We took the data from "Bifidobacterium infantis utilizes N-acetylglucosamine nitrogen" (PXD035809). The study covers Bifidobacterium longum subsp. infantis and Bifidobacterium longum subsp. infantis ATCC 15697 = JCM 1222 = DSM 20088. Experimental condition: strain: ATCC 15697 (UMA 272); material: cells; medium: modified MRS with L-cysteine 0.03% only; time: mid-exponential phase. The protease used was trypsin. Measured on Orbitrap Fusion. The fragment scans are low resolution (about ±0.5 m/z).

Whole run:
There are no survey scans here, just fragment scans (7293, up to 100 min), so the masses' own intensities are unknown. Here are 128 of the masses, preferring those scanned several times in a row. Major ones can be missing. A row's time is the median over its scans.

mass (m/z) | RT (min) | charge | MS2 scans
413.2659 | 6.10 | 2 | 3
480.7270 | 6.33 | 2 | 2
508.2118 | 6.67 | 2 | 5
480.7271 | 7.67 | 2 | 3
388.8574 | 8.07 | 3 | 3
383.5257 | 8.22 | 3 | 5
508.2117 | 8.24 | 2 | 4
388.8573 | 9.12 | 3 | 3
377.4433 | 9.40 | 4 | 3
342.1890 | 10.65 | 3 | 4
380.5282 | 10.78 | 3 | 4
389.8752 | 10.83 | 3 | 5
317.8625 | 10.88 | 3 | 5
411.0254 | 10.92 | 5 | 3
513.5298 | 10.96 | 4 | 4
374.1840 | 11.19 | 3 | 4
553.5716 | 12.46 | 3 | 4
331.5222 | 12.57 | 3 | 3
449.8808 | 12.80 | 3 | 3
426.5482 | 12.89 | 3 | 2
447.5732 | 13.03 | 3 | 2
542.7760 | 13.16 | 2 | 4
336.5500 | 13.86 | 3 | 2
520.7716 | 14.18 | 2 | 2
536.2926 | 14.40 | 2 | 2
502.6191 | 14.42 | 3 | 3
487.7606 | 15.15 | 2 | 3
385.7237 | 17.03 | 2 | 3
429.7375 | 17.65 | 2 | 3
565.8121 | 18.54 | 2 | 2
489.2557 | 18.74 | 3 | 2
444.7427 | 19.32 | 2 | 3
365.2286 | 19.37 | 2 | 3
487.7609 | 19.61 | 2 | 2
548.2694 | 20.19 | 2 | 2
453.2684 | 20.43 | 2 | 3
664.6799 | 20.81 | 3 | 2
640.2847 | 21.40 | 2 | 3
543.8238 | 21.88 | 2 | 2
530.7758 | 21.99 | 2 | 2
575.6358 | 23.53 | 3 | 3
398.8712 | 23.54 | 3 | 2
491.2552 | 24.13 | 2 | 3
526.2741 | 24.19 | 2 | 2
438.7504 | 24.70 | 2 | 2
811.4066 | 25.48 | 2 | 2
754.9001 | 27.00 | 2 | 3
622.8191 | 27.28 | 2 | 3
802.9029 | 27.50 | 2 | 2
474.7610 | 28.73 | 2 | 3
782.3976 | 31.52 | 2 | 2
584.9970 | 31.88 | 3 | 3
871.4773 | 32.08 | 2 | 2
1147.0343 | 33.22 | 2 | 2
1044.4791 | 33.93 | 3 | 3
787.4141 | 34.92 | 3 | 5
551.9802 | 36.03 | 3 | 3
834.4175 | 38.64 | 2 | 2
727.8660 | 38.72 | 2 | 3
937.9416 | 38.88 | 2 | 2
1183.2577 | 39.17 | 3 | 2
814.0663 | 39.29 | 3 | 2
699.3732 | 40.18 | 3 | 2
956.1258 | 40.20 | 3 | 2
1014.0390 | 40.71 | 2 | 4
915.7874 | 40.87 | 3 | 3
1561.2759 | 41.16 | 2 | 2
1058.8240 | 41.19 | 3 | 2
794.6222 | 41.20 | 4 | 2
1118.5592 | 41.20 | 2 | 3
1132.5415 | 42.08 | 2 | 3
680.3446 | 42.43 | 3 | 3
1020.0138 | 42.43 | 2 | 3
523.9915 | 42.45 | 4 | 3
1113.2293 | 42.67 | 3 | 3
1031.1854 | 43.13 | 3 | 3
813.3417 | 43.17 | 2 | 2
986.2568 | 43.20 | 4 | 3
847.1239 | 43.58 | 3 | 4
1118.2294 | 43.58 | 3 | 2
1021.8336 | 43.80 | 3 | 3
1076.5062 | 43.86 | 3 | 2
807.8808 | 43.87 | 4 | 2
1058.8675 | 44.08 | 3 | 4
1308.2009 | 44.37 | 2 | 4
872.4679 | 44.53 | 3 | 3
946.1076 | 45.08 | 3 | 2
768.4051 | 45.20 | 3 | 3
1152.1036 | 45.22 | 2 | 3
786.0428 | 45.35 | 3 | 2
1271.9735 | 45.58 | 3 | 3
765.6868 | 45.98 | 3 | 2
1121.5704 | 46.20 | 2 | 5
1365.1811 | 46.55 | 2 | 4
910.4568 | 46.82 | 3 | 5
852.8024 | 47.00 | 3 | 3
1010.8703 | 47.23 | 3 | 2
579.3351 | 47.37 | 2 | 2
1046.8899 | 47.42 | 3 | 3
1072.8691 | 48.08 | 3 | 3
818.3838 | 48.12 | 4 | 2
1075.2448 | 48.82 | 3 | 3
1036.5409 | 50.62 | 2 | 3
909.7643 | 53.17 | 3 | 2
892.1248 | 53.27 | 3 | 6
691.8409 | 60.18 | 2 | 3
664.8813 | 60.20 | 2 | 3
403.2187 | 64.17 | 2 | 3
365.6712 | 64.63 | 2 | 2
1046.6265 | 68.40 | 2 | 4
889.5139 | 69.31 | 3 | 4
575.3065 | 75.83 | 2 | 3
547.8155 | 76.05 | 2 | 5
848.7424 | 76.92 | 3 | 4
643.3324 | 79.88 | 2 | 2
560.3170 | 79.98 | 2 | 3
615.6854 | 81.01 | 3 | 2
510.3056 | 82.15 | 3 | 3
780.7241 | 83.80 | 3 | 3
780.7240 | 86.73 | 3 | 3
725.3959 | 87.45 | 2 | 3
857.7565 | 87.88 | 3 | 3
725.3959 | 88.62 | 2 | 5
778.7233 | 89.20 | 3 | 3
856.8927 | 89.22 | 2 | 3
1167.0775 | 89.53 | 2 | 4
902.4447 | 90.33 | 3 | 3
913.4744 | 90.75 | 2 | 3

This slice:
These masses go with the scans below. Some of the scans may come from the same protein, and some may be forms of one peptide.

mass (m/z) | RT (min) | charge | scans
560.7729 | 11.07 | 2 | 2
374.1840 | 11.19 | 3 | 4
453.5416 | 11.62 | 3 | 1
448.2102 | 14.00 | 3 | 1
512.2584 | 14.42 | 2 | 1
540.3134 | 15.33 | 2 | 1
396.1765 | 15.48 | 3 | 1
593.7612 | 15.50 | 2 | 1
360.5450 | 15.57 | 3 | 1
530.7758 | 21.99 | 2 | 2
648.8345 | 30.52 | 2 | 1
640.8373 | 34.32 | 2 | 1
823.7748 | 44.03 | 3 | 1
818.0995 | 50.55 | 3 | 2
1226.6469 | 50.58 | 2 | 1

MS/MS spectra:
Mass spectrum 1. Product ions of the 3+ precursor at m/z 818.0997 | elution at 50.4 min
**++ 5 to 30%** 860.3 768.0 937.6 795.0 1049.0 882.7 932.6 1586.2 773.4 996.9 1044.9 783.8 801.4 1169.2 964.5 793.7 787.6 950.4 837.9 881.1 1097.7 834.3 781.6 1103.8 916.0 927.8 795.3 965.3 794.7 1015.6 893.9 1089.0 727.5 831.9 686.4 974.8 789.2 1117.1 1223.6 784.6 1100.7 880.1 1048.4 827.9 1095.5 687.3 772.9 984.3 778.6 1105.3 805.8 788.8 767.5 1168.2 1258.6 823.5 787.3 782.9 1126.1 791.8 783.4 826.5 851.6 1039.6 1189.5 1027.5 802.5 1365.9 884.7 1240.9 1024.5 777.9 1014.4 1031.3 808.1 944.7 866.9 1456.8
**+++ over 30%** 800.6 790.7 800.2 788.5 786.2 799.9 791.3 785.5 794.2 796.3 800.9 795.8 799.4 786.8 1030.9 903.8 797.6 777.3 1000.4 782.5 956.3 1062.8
Peak labels: 686.4 is b_6; 773.4 is b_7; 1000.4 is y_9 or b_9; 1097.7 is b_10
Likeliest peptide: [-17.0265]-QLLANYSQVPQNLIEAIVDANR
How sure: fairly high, 85%

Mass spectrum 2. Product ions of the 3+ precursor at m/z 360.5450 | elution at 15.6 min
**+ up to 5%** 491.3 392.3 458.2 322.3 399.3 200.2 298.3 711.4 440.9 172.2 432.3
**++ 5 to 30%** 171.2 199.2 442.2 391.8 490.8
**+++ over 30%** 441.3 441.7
Peak labels: 171.2 is a_2; 199.2 is b_2; 298.3 is b_3; 391.8 is y_8²⁺; 441.3 is y_9²⁺; 458.2 is y_4; 490.8 is y_10²⁺; 711.4 is y_7
Likeliest peptide: VVVAGPVSSHK
How sure: high, 99%

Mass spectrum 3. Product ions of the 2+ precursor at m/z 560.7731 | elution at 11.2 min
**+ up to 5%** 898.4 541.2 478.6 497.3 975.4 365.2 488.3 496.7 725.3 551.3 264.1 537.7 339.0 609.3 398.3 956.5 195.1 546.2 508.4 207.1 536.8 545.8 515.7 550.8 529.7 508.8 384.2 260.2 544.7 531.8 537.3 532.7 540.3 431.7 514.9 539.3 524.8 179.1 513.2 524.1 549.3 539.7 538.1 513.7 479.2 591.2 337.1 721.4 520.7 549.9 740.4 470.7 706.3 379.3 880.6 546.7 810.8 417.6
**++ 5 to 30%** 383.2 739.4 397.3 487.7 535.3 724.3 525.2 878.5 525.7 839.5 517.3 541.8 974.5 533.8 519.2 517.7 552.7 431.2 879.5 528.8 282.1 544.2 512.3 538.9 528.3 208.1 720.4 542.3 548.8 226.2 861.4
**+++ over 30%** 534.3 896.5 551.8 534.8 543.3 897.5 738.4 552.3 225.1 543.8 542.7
Peak labels: 207.1 is b_2-H2O; 225.1 is b_2; 260.2 is y_2; 264.1 is b_3-H2O; 282.1 is b_3; 365.2 is b_4-H2O; 383.2 is b_4; 384.2 is b_4 13C; 397.3 is y_3; 398.3 is y_3 13C; 487.7 is b_9²⁺; 512.3 is y_4; 513.2 is y_4 13C; 517.3 is y_9²⁺; 551.8 is parent-H2O²⁺; 609.3 is b_6; 720.4 is y_6-H2O; 724.3 is b_7; 725.3 is b_7 13C; 738.4 is y_6; 739.4 is y_6 13C; 839.5 is y_7; 861.4 is b_8; 878.5 is y_8-H2O; 896.5 is y_8; 897.5 is y_8 13C; 956.5 is b_9-H2O; 974.5 is b_9; 975.4 is b_9 13C
Likeliest peptide: SHGTPEDHLK
How sure: high, 99%

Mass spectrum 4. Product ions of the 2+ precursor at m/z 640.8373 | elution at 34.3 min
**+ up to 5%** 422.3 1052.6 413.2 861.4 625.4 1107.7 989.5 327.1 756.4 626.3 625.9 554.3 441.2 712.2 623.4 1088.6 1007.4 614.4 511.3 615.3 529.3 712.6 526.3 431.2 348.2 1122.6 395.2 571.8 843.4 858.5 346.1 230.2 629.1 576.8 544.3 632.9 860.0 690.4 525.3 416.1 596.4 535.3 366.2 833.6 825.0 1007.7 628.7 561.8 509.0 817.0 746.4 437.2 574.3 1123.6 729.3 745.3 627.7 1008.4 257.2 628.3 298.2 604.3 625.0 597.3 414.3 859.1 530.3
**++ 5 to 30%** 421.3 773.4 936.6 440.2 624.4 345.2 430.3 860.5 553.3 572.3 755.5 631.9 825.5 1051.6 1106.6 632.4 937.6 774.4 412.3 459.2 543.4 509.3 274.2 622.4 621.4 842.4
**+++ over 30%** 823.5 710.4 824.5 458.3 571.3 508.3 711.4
Peak labels: 274.2 is y_2; 327.1 is b_4-H2O; 345.2 is b_4; 412.3 is y_7²⁺; 421.3 is y_3; 422.3 is y_3 13C; 430.3 is a_5; 440.2 is b_5-H2O; 458.3 is b_5; 459.2 is b_5 13C; 508.3 is y_4; 543.4 is a_6; 553.3 is b_6-H2O; 554.3 is b_6-H2O 13C; 571.3 is b_6; 621.4 is y_5-H2O; 622.4 is y_5-NH3; 623.4 is y_5-NH3 13C; 624.4 is b_7-H2O; 631.9 is parent-H2O²⁺; 710.4 is y_6; 711.4 is y_6 13C; 755.5 is b_8-H2O; 756.4 is b_8-H2O 13C; 773.4 is b_8; 774.4 is b_8 13C; 823.5 is y_7; 824.5 is y_7 13C; 860.5 is b_9; 861.4 is b_9 13C; 936.6 is y_8; 937.6 is y_8 13C; 989.5 is b_10-H2O; 1007.4 is b_10; 1051.6 is y_9; 1052.6 is y_9 13C; 1088.6 is b_11-H2O; 1106.6 is b_11; 1107.7 is b_11 13C; 1122.6 is y_10; 1123.6 is y_10 13C
Likeliest peptide: TGADIIAMSFVR
How sure: high, 99%

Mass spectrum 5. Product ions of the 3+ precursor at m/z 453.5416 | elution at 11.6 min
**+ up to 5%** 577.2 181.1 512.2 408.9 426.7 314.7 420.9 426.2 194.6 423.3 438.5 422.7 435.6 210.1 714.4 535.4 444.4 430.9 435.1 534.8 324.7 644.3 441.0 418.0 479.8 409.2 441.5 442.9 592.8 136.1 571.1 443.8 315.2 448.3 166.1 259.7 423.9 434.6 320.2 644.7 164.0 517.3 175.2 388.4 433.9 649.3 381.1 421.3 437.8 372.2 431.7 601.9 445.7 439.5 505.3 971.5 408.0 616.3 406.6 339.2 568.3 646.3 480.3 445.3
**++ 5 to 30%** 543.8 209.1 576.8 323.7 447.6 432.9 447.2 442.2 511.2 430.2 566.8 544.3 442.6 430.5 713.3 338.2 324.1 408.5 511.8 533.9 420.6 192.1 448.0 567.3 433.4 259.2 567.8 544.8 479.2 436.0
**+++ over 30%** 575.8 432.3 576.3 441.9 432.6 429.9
Peak labels: 181.1 is a_2; 209.1 is b_2; 323.7 is y_5²⁺; 338.2 is b_3; 429.9 is y_10³⁺; 447.6 is parent-H2O³⁺; 511.2 is y_8²⁺; 566.8 is y_9-H2O²⁺; 575.8 is y_9²⁺; 592.8 is b_10²⁺; 644.3 is y_10²⁺; 713.3 is b_6; 714.4 is b_6 13C
Likeliest peptide: AHEIM[+15.9949]DEEGRR
How sure: high, 99%

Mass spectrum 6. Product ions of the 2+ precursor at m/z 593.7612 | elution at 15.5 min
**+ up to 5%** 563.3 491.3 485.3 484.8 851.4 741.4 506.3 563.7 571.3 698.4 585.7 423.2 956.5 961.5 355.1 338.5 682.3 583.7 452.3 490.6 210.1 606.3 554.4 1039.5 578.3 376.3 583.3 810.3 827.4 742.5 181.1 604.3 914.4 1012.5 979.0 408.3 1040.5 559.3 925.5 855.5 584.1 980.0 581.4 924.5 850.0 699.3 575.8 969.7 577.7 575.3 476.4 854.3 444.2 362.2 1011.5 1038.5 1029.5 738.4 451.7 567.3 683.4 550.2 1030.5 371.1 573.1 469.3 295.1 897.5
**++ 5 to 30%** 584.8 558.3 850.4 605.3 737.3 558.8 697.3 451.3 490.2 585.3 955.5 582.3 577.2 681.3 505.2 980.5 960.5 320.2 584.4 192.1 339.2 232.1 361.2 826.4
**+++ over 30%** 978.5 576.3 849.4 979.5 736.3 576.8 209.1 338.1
Compared with scan 5, the neutral mass is about 172.10 Da lighter. The peaks in common include scan 5's b_2 and b_3. Moved by the same mass, divided by the ion's charge: that scan's y_10²⁺ to 558.3 (y_9²⁺ here).
Peak labels: 181.1 is a_2; 209.1 is b_2; 232.1 is y_2; 320.2 is b_3-H2O; 338.1 is b_3; 361.2 is y_3; 362.2 is y_3 13C; 423.2 is a_4; 451.3 is b_4; 490.2 is y_4; 558.3 is y_9²⁺; 582.3 is b_5; 583.3 is b_5 13C; 584.8 is parent-H2O²⁺; 605.3 is y_5; 606.3 is y_5 13C; 697.3 is b_6; 698.4 is b_6 13C; 736.3 is y_6; 737.3 is y_6 13C; 826.4 is b_7; 827.4 is b_7 13C; 849.4 is y_7; 955.5 is b_8; 956.5 is b_8 13C; 960.5 is y_8-H2O; 978.5 is y_8; 1012.5 is b_9
Likeliest peptide: AHEIMDEEGR
How sure: high, 99%

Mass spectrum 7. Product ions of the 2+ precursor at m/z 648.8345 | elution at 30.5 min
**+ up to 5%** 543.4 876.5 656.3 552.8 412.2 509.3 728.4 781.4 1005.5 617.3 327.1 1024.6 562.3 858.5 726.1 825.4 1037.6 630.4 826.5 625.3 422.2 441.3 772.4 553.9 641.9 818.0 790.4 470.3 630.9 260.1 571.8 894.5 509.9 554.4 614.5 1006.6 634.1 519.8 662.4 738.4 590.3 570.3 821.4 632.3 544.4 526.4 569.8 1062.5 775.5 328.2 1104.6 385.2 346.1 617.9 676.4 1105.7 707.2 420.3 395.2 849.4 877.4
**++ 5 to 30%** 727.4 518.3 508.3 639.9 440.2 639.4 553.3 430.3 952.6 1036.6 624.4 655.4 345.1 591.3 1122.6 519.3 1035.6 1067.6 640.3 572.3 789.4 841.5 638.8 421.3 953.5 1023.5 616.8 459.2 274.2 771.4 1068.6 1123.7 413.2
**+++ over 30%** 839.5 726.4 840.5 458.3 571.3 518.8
Relative to scan 4, this peptide measures about 15.99 Da heavier. Recurring here: that scan's b_4, b_5, b_6, y_2, y_3 and y_4. Moved by the same mass: scan 4's b_8 to 789.4, b_9 to 876.5, b_10 to 1023.5, b_11 to 1122.6, y_6 to 726.4.
Peak labels: 274.2 is y_2; 327.1 is b_4-H2O; 345.1 is b_4; 421.3 is y_3; 422.2 is y_3 13C; 430.3 is a_5; 440.2 is b_5-H2O; 441.3 is b_5-H2O 13C; 458.3 is b_5; 459.2 is b_5 13C; 508.3 is y_4; 509.3 is y_4 13C; 543.4 is a_6; 553.3 is b_6-H2O; 571.3 is b_6; 624.4 is b_7-H2O; 625.3 is b_7-H2O 13C; 639.9 is parent-H2O²⁺; 655.4 is y_5; 656.3 is y_5 13C; 726.4 is y_6; 727.4 is y_6 13C; 771.4 is b_8-H2O; 772.4 is b_8-H2O 13C; 789.4 is b_8; 790.4 is b_8 13C; 839.5 is y_7; 840.5 is y_7 13C; 858.5 is b_9-H2O; 876.5 is b_9; 877.4 is b_9 13C; 952.6 is y_8; 953.5 is y_8 13C; 1005.5 is b_10-H2O; 1006.6 is b_10-H2O 13C; 1023.5 is b_10; 1024.6 is b_10 13C; 1067.6 is y_9; 1068.6 is y_9 13C; 1104.6 is b_11-H2O; 1122.6 is b_11; 1123.7 is b_11 13C
Likeliest peptide: TGADIIAM[+15.9949]SFVR
How sure: high, 99%

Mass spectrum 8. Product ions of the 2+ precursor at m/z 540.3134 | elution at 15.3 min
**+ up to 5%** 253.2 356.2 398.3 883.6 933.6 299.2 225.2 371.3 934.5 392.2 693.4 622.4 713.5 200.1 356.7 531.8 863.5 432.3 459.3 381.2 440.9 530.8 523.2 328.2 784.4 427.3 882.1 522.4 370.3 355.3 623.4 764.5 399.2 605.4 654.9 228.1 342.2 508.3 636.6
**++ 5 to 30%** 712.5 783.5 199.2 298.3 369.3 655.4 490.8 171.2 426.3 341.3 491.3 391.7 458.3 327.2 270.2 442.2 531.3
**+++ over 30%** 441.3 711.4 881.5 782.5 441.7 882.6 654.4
Same neutral mass as scan 2, in a different charge state and at about the same time. Recurring here: that scan's b_2, b_3, y_4, y_7, y_8²⁺, y_9²⁺ and y_10²⁺.
Peak labels: 171.2 is a_2; 199.2 is b_2; 298.3 is b_3; 341.3 is a_4; 356.2 is y_7²⁺; 369.3 is b_4; 370.3 is b_4 13C; 371.3 is y_3; 391.7 is y_8²⁺; 398.3 is a_5; 426.3 is b_5; 427.3 is b_5 13C; 441.7 is y_9²⁺; 458.3 is y_4; 459.3 is y_4 13C; 490.8 is y_10²⁺; 531.3 is parent-H2O²⁺; 622.4 is b_7; 623.4 is b_7 13C; 654.4 is y_6; 693.4 is y_7-H2O; 711.4 is y_7; 712.5 is y_7 13C; 782.5 is y_8; 783.5 is y_8 13C; 863.5 is y_9-H2O; 881.5 is y_9; 933.6 is b_10
Likeliest peptide: VVVAGPVSSHK
How sure: high, 99%

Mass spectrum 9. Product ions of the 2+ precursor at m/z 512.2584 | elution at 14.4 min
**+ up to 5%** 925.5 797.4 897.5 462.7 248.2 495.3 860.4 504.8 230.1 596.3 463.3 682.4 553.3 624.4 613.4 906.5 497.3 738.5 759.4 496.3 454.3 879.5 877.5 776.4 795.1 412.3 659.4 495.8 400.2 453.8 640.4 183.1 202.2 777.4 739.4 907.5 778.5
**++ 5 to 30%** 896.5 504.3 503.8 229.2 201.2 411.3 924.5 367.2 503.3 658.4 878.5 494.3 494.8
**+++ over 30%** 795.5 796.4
Peak labels: 201.2 is a_2; 229.2 is b_2; 248.2 is y_2; 400.2 is b_4; 411.3 is y_3; 412.3 is y_3 13C; 462.7 is y_8²⁺; 497.3 is b_5-NH3; 503.3 is parent-H2O²⁺; 596.3 is b_6-NH3; 613.4 is b_6; 624.4 is y_5; 738.5 is y_6; 739.4 is y_6 13C; 759.4 is b_7-NH3; 776.4 is b_7; 795.5 is y_7; 796.4 is y_7 13C; 860.4 is b_8-NH3; 906.5 is y_8-H2O; 924.5 is y_8; 925.5 is y_8 13C
Likeliest peptide: VEGNNVYTK
How sure: high, 99%

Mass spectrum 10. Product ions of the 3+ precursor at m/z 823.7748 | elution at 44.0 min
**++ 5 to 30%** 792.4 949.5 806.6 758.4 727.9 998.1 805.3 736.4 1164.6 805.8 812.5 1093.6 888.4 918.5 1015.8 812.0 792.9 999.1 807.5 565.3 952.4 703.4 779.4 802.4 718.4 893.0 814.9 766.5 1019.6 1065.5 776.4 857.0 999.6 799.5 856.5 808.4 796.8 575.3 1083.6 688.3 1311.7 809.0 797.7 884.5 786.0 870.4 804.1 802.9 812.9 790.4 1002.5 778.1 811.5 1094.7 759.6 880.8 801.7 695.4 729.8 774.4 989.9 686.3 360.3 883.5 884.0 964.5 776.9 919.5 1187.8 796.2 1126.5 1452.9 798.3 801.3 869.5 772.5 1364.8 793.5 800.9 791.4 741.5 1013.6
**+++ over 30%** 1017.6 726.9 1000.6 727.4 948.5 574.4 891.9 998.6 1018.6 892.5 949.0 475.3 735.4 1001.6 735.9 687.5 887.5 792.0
Peak labels: 360.3 is y_3; 475.3 is y_4; 574.4 is y_5; 575.3 is y_5 13C; 687.5 is y_6; 688.3 is y_6 13C; 703.4 is b_6; 726.9 is y_13²⁺; 735.4 is b_13²⁺; 758.4 is y_7; 759.6 is y_7 13C; 772.5 is b_7-H2O; 776.4 is y_14²⁺; 790.4 is b_7; 792.0 is b_14²⁺; 856.5 is b_15²⁺; 869.5 is y_8-H2O; 884.0 is y_16²⁺; 887.5 is y_8; 888.4 is y_8 13C; 891.9 is b_16²⁺; 918.5 is b_8; 919.5 is b_8 13C; 948.5 is b_17²⁺; 998.1 is b_18²⁺; 1000.6 is y_9; 1001.6 is y_9 13C; 1017.6 is b_9; 1018.6 is b_9 13C; 1452.9 is y_13
Likeliest peptide: QLLANYSQVPQNLIEAIVDANR
How sure: high, 99%

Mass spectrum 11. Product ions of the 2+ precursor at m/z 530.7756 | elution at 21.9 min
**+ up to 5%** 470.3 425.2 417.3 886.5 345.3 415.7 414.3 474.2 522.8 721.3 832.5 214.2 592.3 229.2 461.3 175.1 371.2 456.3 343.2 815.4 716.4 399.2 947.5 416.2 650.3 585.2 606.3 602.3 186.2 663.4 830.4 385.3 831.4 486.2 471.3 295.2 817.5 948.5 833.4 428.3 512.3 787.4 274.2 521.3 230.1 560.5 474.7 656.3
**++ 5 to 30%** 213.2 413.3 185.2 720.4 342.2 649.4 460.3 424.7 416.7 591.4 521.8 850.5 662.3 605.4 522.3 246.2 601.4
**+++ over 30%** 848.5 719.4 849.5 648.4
Peak labels: 175.1 is y_1; 185.2 is a_2; 213.2 is b_2; 229.2 is y_2-NH3; 246.2 is y_2; 342.2 is b_3; 345.3 is y_3; 413.3 is b_4; 414.3 is b_4 13C; 424.7 is y_8²⁺; 460.3 is y_4; 461.3 is y_4 13C; 470.3 is b_5; 471.3 is b_5 13C; 474.2 is y_9²⁺; 521.8 is parent-H2O²⁺; 591.4 is y_5; 592.3 is y_5 13C; 601.4 is b_6; 602.3 is b_6 13C; 648.4 is y_6; 649.4 is y_6 13C; 716.4 is b_7; 719.4 is y_7; 720.4 is y_7 13C; 815.4 is b_8; 848.5 is y_8; 849.5 is y_8 13C; 886.5 is b_9; 947.5 is y_9; 948.5 is y_9 13C
Likeliest peptide: LVEAGMDVAR
How sure: high, 99%

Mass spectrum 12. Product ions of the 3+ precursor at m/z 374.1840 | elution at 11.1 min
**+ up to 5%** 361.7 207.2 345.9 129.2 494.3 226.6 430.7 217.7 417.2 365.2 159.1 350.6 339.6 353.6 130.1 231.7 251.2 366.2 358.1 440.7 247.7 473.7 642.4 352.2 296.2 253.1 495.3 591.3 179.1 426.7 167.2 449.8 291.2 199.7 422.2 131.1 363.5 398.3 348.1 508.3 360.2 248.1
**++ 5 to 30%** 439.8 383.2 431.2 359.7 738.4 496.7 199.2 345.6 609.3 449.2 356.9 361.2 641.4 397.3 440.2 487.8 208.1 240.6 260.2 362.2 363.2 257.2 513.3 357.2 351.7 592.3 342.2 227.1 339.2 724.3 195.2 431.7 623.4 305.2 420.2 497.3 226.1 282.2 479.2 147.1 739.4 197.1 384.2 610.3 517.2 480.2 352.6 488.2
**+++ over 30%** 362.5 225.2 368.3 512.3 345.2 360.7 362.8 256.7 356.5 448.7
The same neutral mass as scan 3, at another charge and at about the same time. Recurring here: that scan's b_4, b_6, b_7, b_9²⁺, y_2, y_3, y_4 and y_6.
Peak labels: 147.1 is y_1; 197.1 is a_2; 199.2 is y_3²⁺; 225.2 is b_2; 240.6 is b_5²⁺; 256.7 is y_4²⁺; 260.2 is y_2; 282.2 is b_3; 345.2 is y_9³⁺; 362.5 is b_7²⁺; 368.3 is parent-H2O³⁺; 383.2 is b_4; 384.2 is b_4 13C; 397.3 is y_3; 398.3 is y_3 13C; 431.2 is b_8²⁺; 439.8 is y_8-H2O²⁺; 448.7 is y_8²⁺; 487.8 is b_9²⁺; 494.3 is y_4-H2O; 512.3 is y_4; 513.3 is y_4 13C; 609.3 is b_6; 610.3 is b_6 13C; 641.4 is y_5; 642.4 is y_5 13C; 724.3 is b_7; 738.4 is y_6; 739.4 is y_6 13C
Likeliest peptide: SHGTPEDHLK
How sure: high, 99%

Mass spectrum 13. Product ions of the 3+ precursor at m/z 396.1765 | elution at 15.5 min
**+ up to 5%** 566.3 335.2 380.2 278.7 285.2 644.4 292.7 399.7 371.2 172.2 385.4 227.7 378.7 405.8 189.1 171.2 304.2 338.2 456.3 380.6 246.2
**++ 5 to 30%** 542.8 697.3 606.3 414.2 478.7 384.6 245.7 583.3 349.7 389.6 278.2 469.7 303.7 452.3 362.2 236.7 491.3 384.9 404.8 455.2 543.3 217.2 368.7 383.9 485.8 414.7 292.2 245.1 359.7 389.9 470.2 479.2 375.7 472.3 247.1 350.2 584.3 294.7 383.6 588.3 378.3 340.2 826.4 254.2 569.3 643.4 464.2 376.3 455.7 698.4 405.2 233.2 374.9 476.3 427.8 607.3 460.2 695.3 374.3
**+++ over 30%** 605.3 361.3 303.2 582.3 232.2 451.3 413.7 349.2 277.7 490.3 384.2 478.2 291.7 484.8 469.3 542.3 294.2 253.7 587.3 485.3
Same neutral mass as scan 6, at another charge and at about the same time. Recurring here: that scan's b_4, b_5, b_6, b_7, y_2, y_3, y_4 and y_5.
Peak labels: 232.2 is y_2; 245.7 is y_4²⁺; 291.7 is b_5²⁺; 303.2 is y_5²⁺; 338.2 is b_3; 349.2 is b_6²⁺; 361.3 is y_3; 362.2 is y_3 13C; 368.7 is y_6²⁺; 404.8 is b_7-H2O²⁺; 413.7 is b_7²⁺; 451.3 is b_4; 452.3 is b_4 13C; 472.3 is y_4-H2O; 478.2 is b_8²⁺; 490.3 is y_4; 491.3 is y_4 13C; 582.3 is b_5; 583.3 is b_5 13C; 605.3 is y_5; 606.3 is y_5 13C; 697.3 is b_6; 698.4 is b_6 13C; 826.4 is b_7
Likeliest peptide: AHEIMDEEGR
How sure: high, 99%

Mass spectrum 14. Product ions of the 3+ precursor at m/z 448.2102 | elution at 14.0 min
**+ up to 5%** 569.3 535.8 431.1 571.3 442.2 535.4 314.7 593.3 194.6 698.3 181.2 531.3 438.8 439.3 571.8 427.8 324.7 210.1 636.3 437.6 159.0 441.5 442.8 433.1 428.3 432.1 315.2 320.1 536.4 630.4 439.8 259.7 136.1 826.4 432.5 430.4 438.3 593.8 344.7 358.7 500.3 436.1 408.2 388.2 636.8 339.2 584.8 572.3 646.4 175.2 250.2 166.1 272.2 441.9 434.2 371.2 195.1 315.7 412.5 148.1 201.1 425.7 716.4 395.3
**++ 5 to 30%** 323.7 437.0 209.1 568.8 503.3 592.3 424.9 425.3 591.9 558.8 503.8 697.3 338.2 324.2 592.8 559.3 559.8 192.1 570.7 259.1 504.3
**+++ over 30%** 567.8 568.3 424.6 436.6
Against scan 5, this peptide measures about 15.99 Da lighter. Recurring here: scan 5's b_2, b_3 and y_5²⁺. Moved by the same mass, divided by the ion's charge: scan 5's b_6 to 697.3, y_8²⁺ to 503.3, y_9²⁺ to 567.8, y_10²⁺ to 636.3, y_10³⁺ to 424.6.
Peak labels: 181.2 is a_2; 194.6 is y_3²⁺; 209.1 is b_2; 259.1 is y_4²⁺; 323.7 is y_5²⁺; 338.2 is b_3; 424.6 is y_10³⁺; 503.3 is y_8²⁺; 558.8 is y_9-H2O²⁺; 567.8 is y_9²⁺; 636.3 is y_10²⁺; 697.3 is b_6; 698.3 is b_6 13C
Likeliest peptide: AHEIMDEEGRR
How sure: high, 99%

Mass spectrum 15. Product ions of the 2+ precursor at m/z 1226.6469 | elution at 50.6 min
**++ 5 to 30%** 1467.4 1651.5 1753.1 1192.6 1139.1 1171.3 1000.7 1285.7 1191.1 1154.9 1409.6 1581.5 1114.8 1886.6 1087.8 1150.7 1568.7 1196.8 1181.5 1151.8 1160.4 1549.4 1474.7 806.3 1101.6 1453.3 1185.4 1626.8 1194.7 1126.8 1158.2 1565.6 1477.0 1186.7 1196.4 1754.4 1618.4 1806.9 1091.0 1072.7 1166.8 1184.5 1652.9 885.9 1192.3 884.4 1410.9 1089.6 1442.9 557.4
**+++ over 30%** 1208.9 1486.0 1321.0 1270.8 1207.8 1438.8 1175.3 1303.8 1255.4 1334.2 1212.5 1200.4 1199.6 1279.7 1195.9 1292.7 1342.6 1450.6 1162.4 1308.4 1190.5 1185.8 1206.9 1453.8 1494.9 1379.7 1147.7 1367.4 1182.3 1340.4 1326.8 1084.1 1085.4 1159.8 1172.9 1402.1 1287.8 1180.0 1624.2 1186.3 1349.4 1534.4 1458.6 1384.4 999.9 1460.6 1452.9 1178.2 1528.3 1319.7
Peak labels: 884.4 is b_8-NH3; 1114.8 is y_20²⁺; 1171.3 is y_21²⁺; 1452.9 is y_13
Likeliest peptide: [-17.0265]-QLLANYSQVPQNLIEAIVDANR
How sure: fairly high, 90%

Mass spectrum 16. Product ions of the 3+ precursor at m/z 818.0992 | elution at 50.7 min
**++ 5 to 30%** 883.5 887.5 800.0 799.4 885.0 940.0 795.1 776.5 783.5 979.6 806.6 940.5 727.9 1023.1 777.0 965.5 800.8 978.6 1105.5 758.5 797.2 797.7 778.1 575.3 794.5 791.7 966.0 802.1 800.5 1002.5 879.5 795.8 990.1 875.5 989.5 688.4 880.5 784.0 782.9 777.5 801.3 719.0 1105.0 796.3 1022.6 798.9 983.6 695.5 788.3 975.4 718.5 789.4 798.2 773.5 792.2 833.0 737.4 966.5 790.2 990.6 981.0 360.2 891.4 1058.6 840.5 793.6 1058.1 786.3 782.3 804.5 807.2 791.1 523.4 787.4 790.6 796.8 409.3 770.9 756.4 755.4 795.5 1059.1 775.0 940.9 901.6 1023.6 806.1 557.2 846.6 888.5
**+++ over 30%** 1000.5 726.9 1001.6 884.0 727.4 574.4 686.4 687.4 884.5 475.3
Against scan 10, this peptide measures about 17.03 Da lighter. Recurring here: that scan's y_3, y_4, y_5, y_6, y_7, y_8 and y_14²⁺. Moved by the same mass, divided by the ion's charge: scan 10's b_6 to 686.4, b_8 to 901.6, b_14²⁺ to 783.5, b_17²⁺ to 940.0, b_18²⁺ to 989.5.
Peak labels: 360.2 is y_3; 409.3 is b_4; 475.3 is y_4; 523.4 is b_5; 574.4 is y_5; 575.3 is y_5 13C; 686.4 is b_6; 687.4 is y_6; 688.4 is y_6 13C; 726.9 is y_13²⁺ or b_13²⁺; 755.4 is b_7-H2O; 756.4 is b_7-NH3; 758.5 is y_7; 776.5 is y_14²⁺; 783.5 is b_14²⁺; 840.5 is y_15²⁺; 883.5 is b_8-H2O or b_16²⁺; 887.5 is y_8; 888.5 is y_8 13C; 901.6 is b_8; 940.0 is b_17²⁺; 965.5 is y_17²⁺; 989.5 is b_18²⁺; 1000.5 is y_9 or b_9; 1022.6 is y_18²⁺; 1058.1 is y_19²⁺
Likeliest peptide: [-17.0265]-QLLANYSQVPQNLIEAIVDANR
How sure: high, 99%

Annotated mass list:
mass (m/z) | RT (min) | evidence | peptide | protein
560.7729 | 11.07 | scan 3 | SHGTPEDHLK | Pyruvate kinase (B7GSZ0)
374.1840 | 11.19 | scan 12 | SHGTPEDHLK | Pyruvate kinase (B7GSZ0)
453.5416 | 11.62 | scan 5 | AHEIM[+15.9949]DEEGRR | Pyruvate kinase (B7GSZ0)
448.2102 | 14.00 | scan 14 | AHEIMDEEGRR | Pyruvate kinase (B7GSZ0)
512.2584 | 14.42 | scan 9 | VEGNNVYTK | Pyruvate kinase (B7GSZ0)
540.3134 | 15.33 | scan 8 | VVVAGPVSSHK | Pyruvate kinase (B7GSZ0)
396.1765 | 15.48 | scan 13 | AHEIMDEEGR | Pyruvate kinase (B7GSZ0)
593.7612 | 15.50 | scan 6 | AHEIMDEEGR | Pyruvate kinase (B7GSZ0)
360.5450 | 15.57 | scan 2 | VVVAGPVSSHK | Pyruvate kinase (B7GSZ0)
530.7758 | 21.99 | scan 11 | LVEAGMDVAR | Pyruvate kinase (B7GSZ0)
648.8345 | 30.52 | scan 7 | TGADIIAM[+15.9949]SFVR | Pyruvate kinase (B7GSZ0)
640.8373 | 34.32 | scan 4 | TGADIIAMSFVR | Pyruvate kinase (B7GSZ0)
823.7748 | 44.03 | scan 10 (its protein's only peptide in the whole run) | QLLANYSQVPQNLIEAIVDANR | UDP-glucose 6-dehydrogenase (B7GNT8) (rests on one peptide)
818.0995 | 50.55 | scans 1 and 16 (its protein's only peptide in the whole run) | [-17.0265]-QLLANYSQVPQNLIEAIVDANR | UDP-glucose 6-dehydrogenase (B7GNT8) (rests on one peptide)
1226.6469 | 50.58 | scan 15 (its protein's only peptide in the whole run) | [-17.0265]-QLLANYSQVPQNLIEAIVDANR | UDP-glucose 6-dehydrogenase (B7GNT8) (rests on one peptide)

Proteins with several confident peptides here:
- Scans 2, 3, 4, 5, 6, 7, 8, 9, 11, 12, 13 and 14: 7 peptides of Pyruvate kinase (Blon_1745, B7GSZ0). These scans cover residues 23-32, 36-45, 140-159, 187-198 and 206-216 of its 480 residues.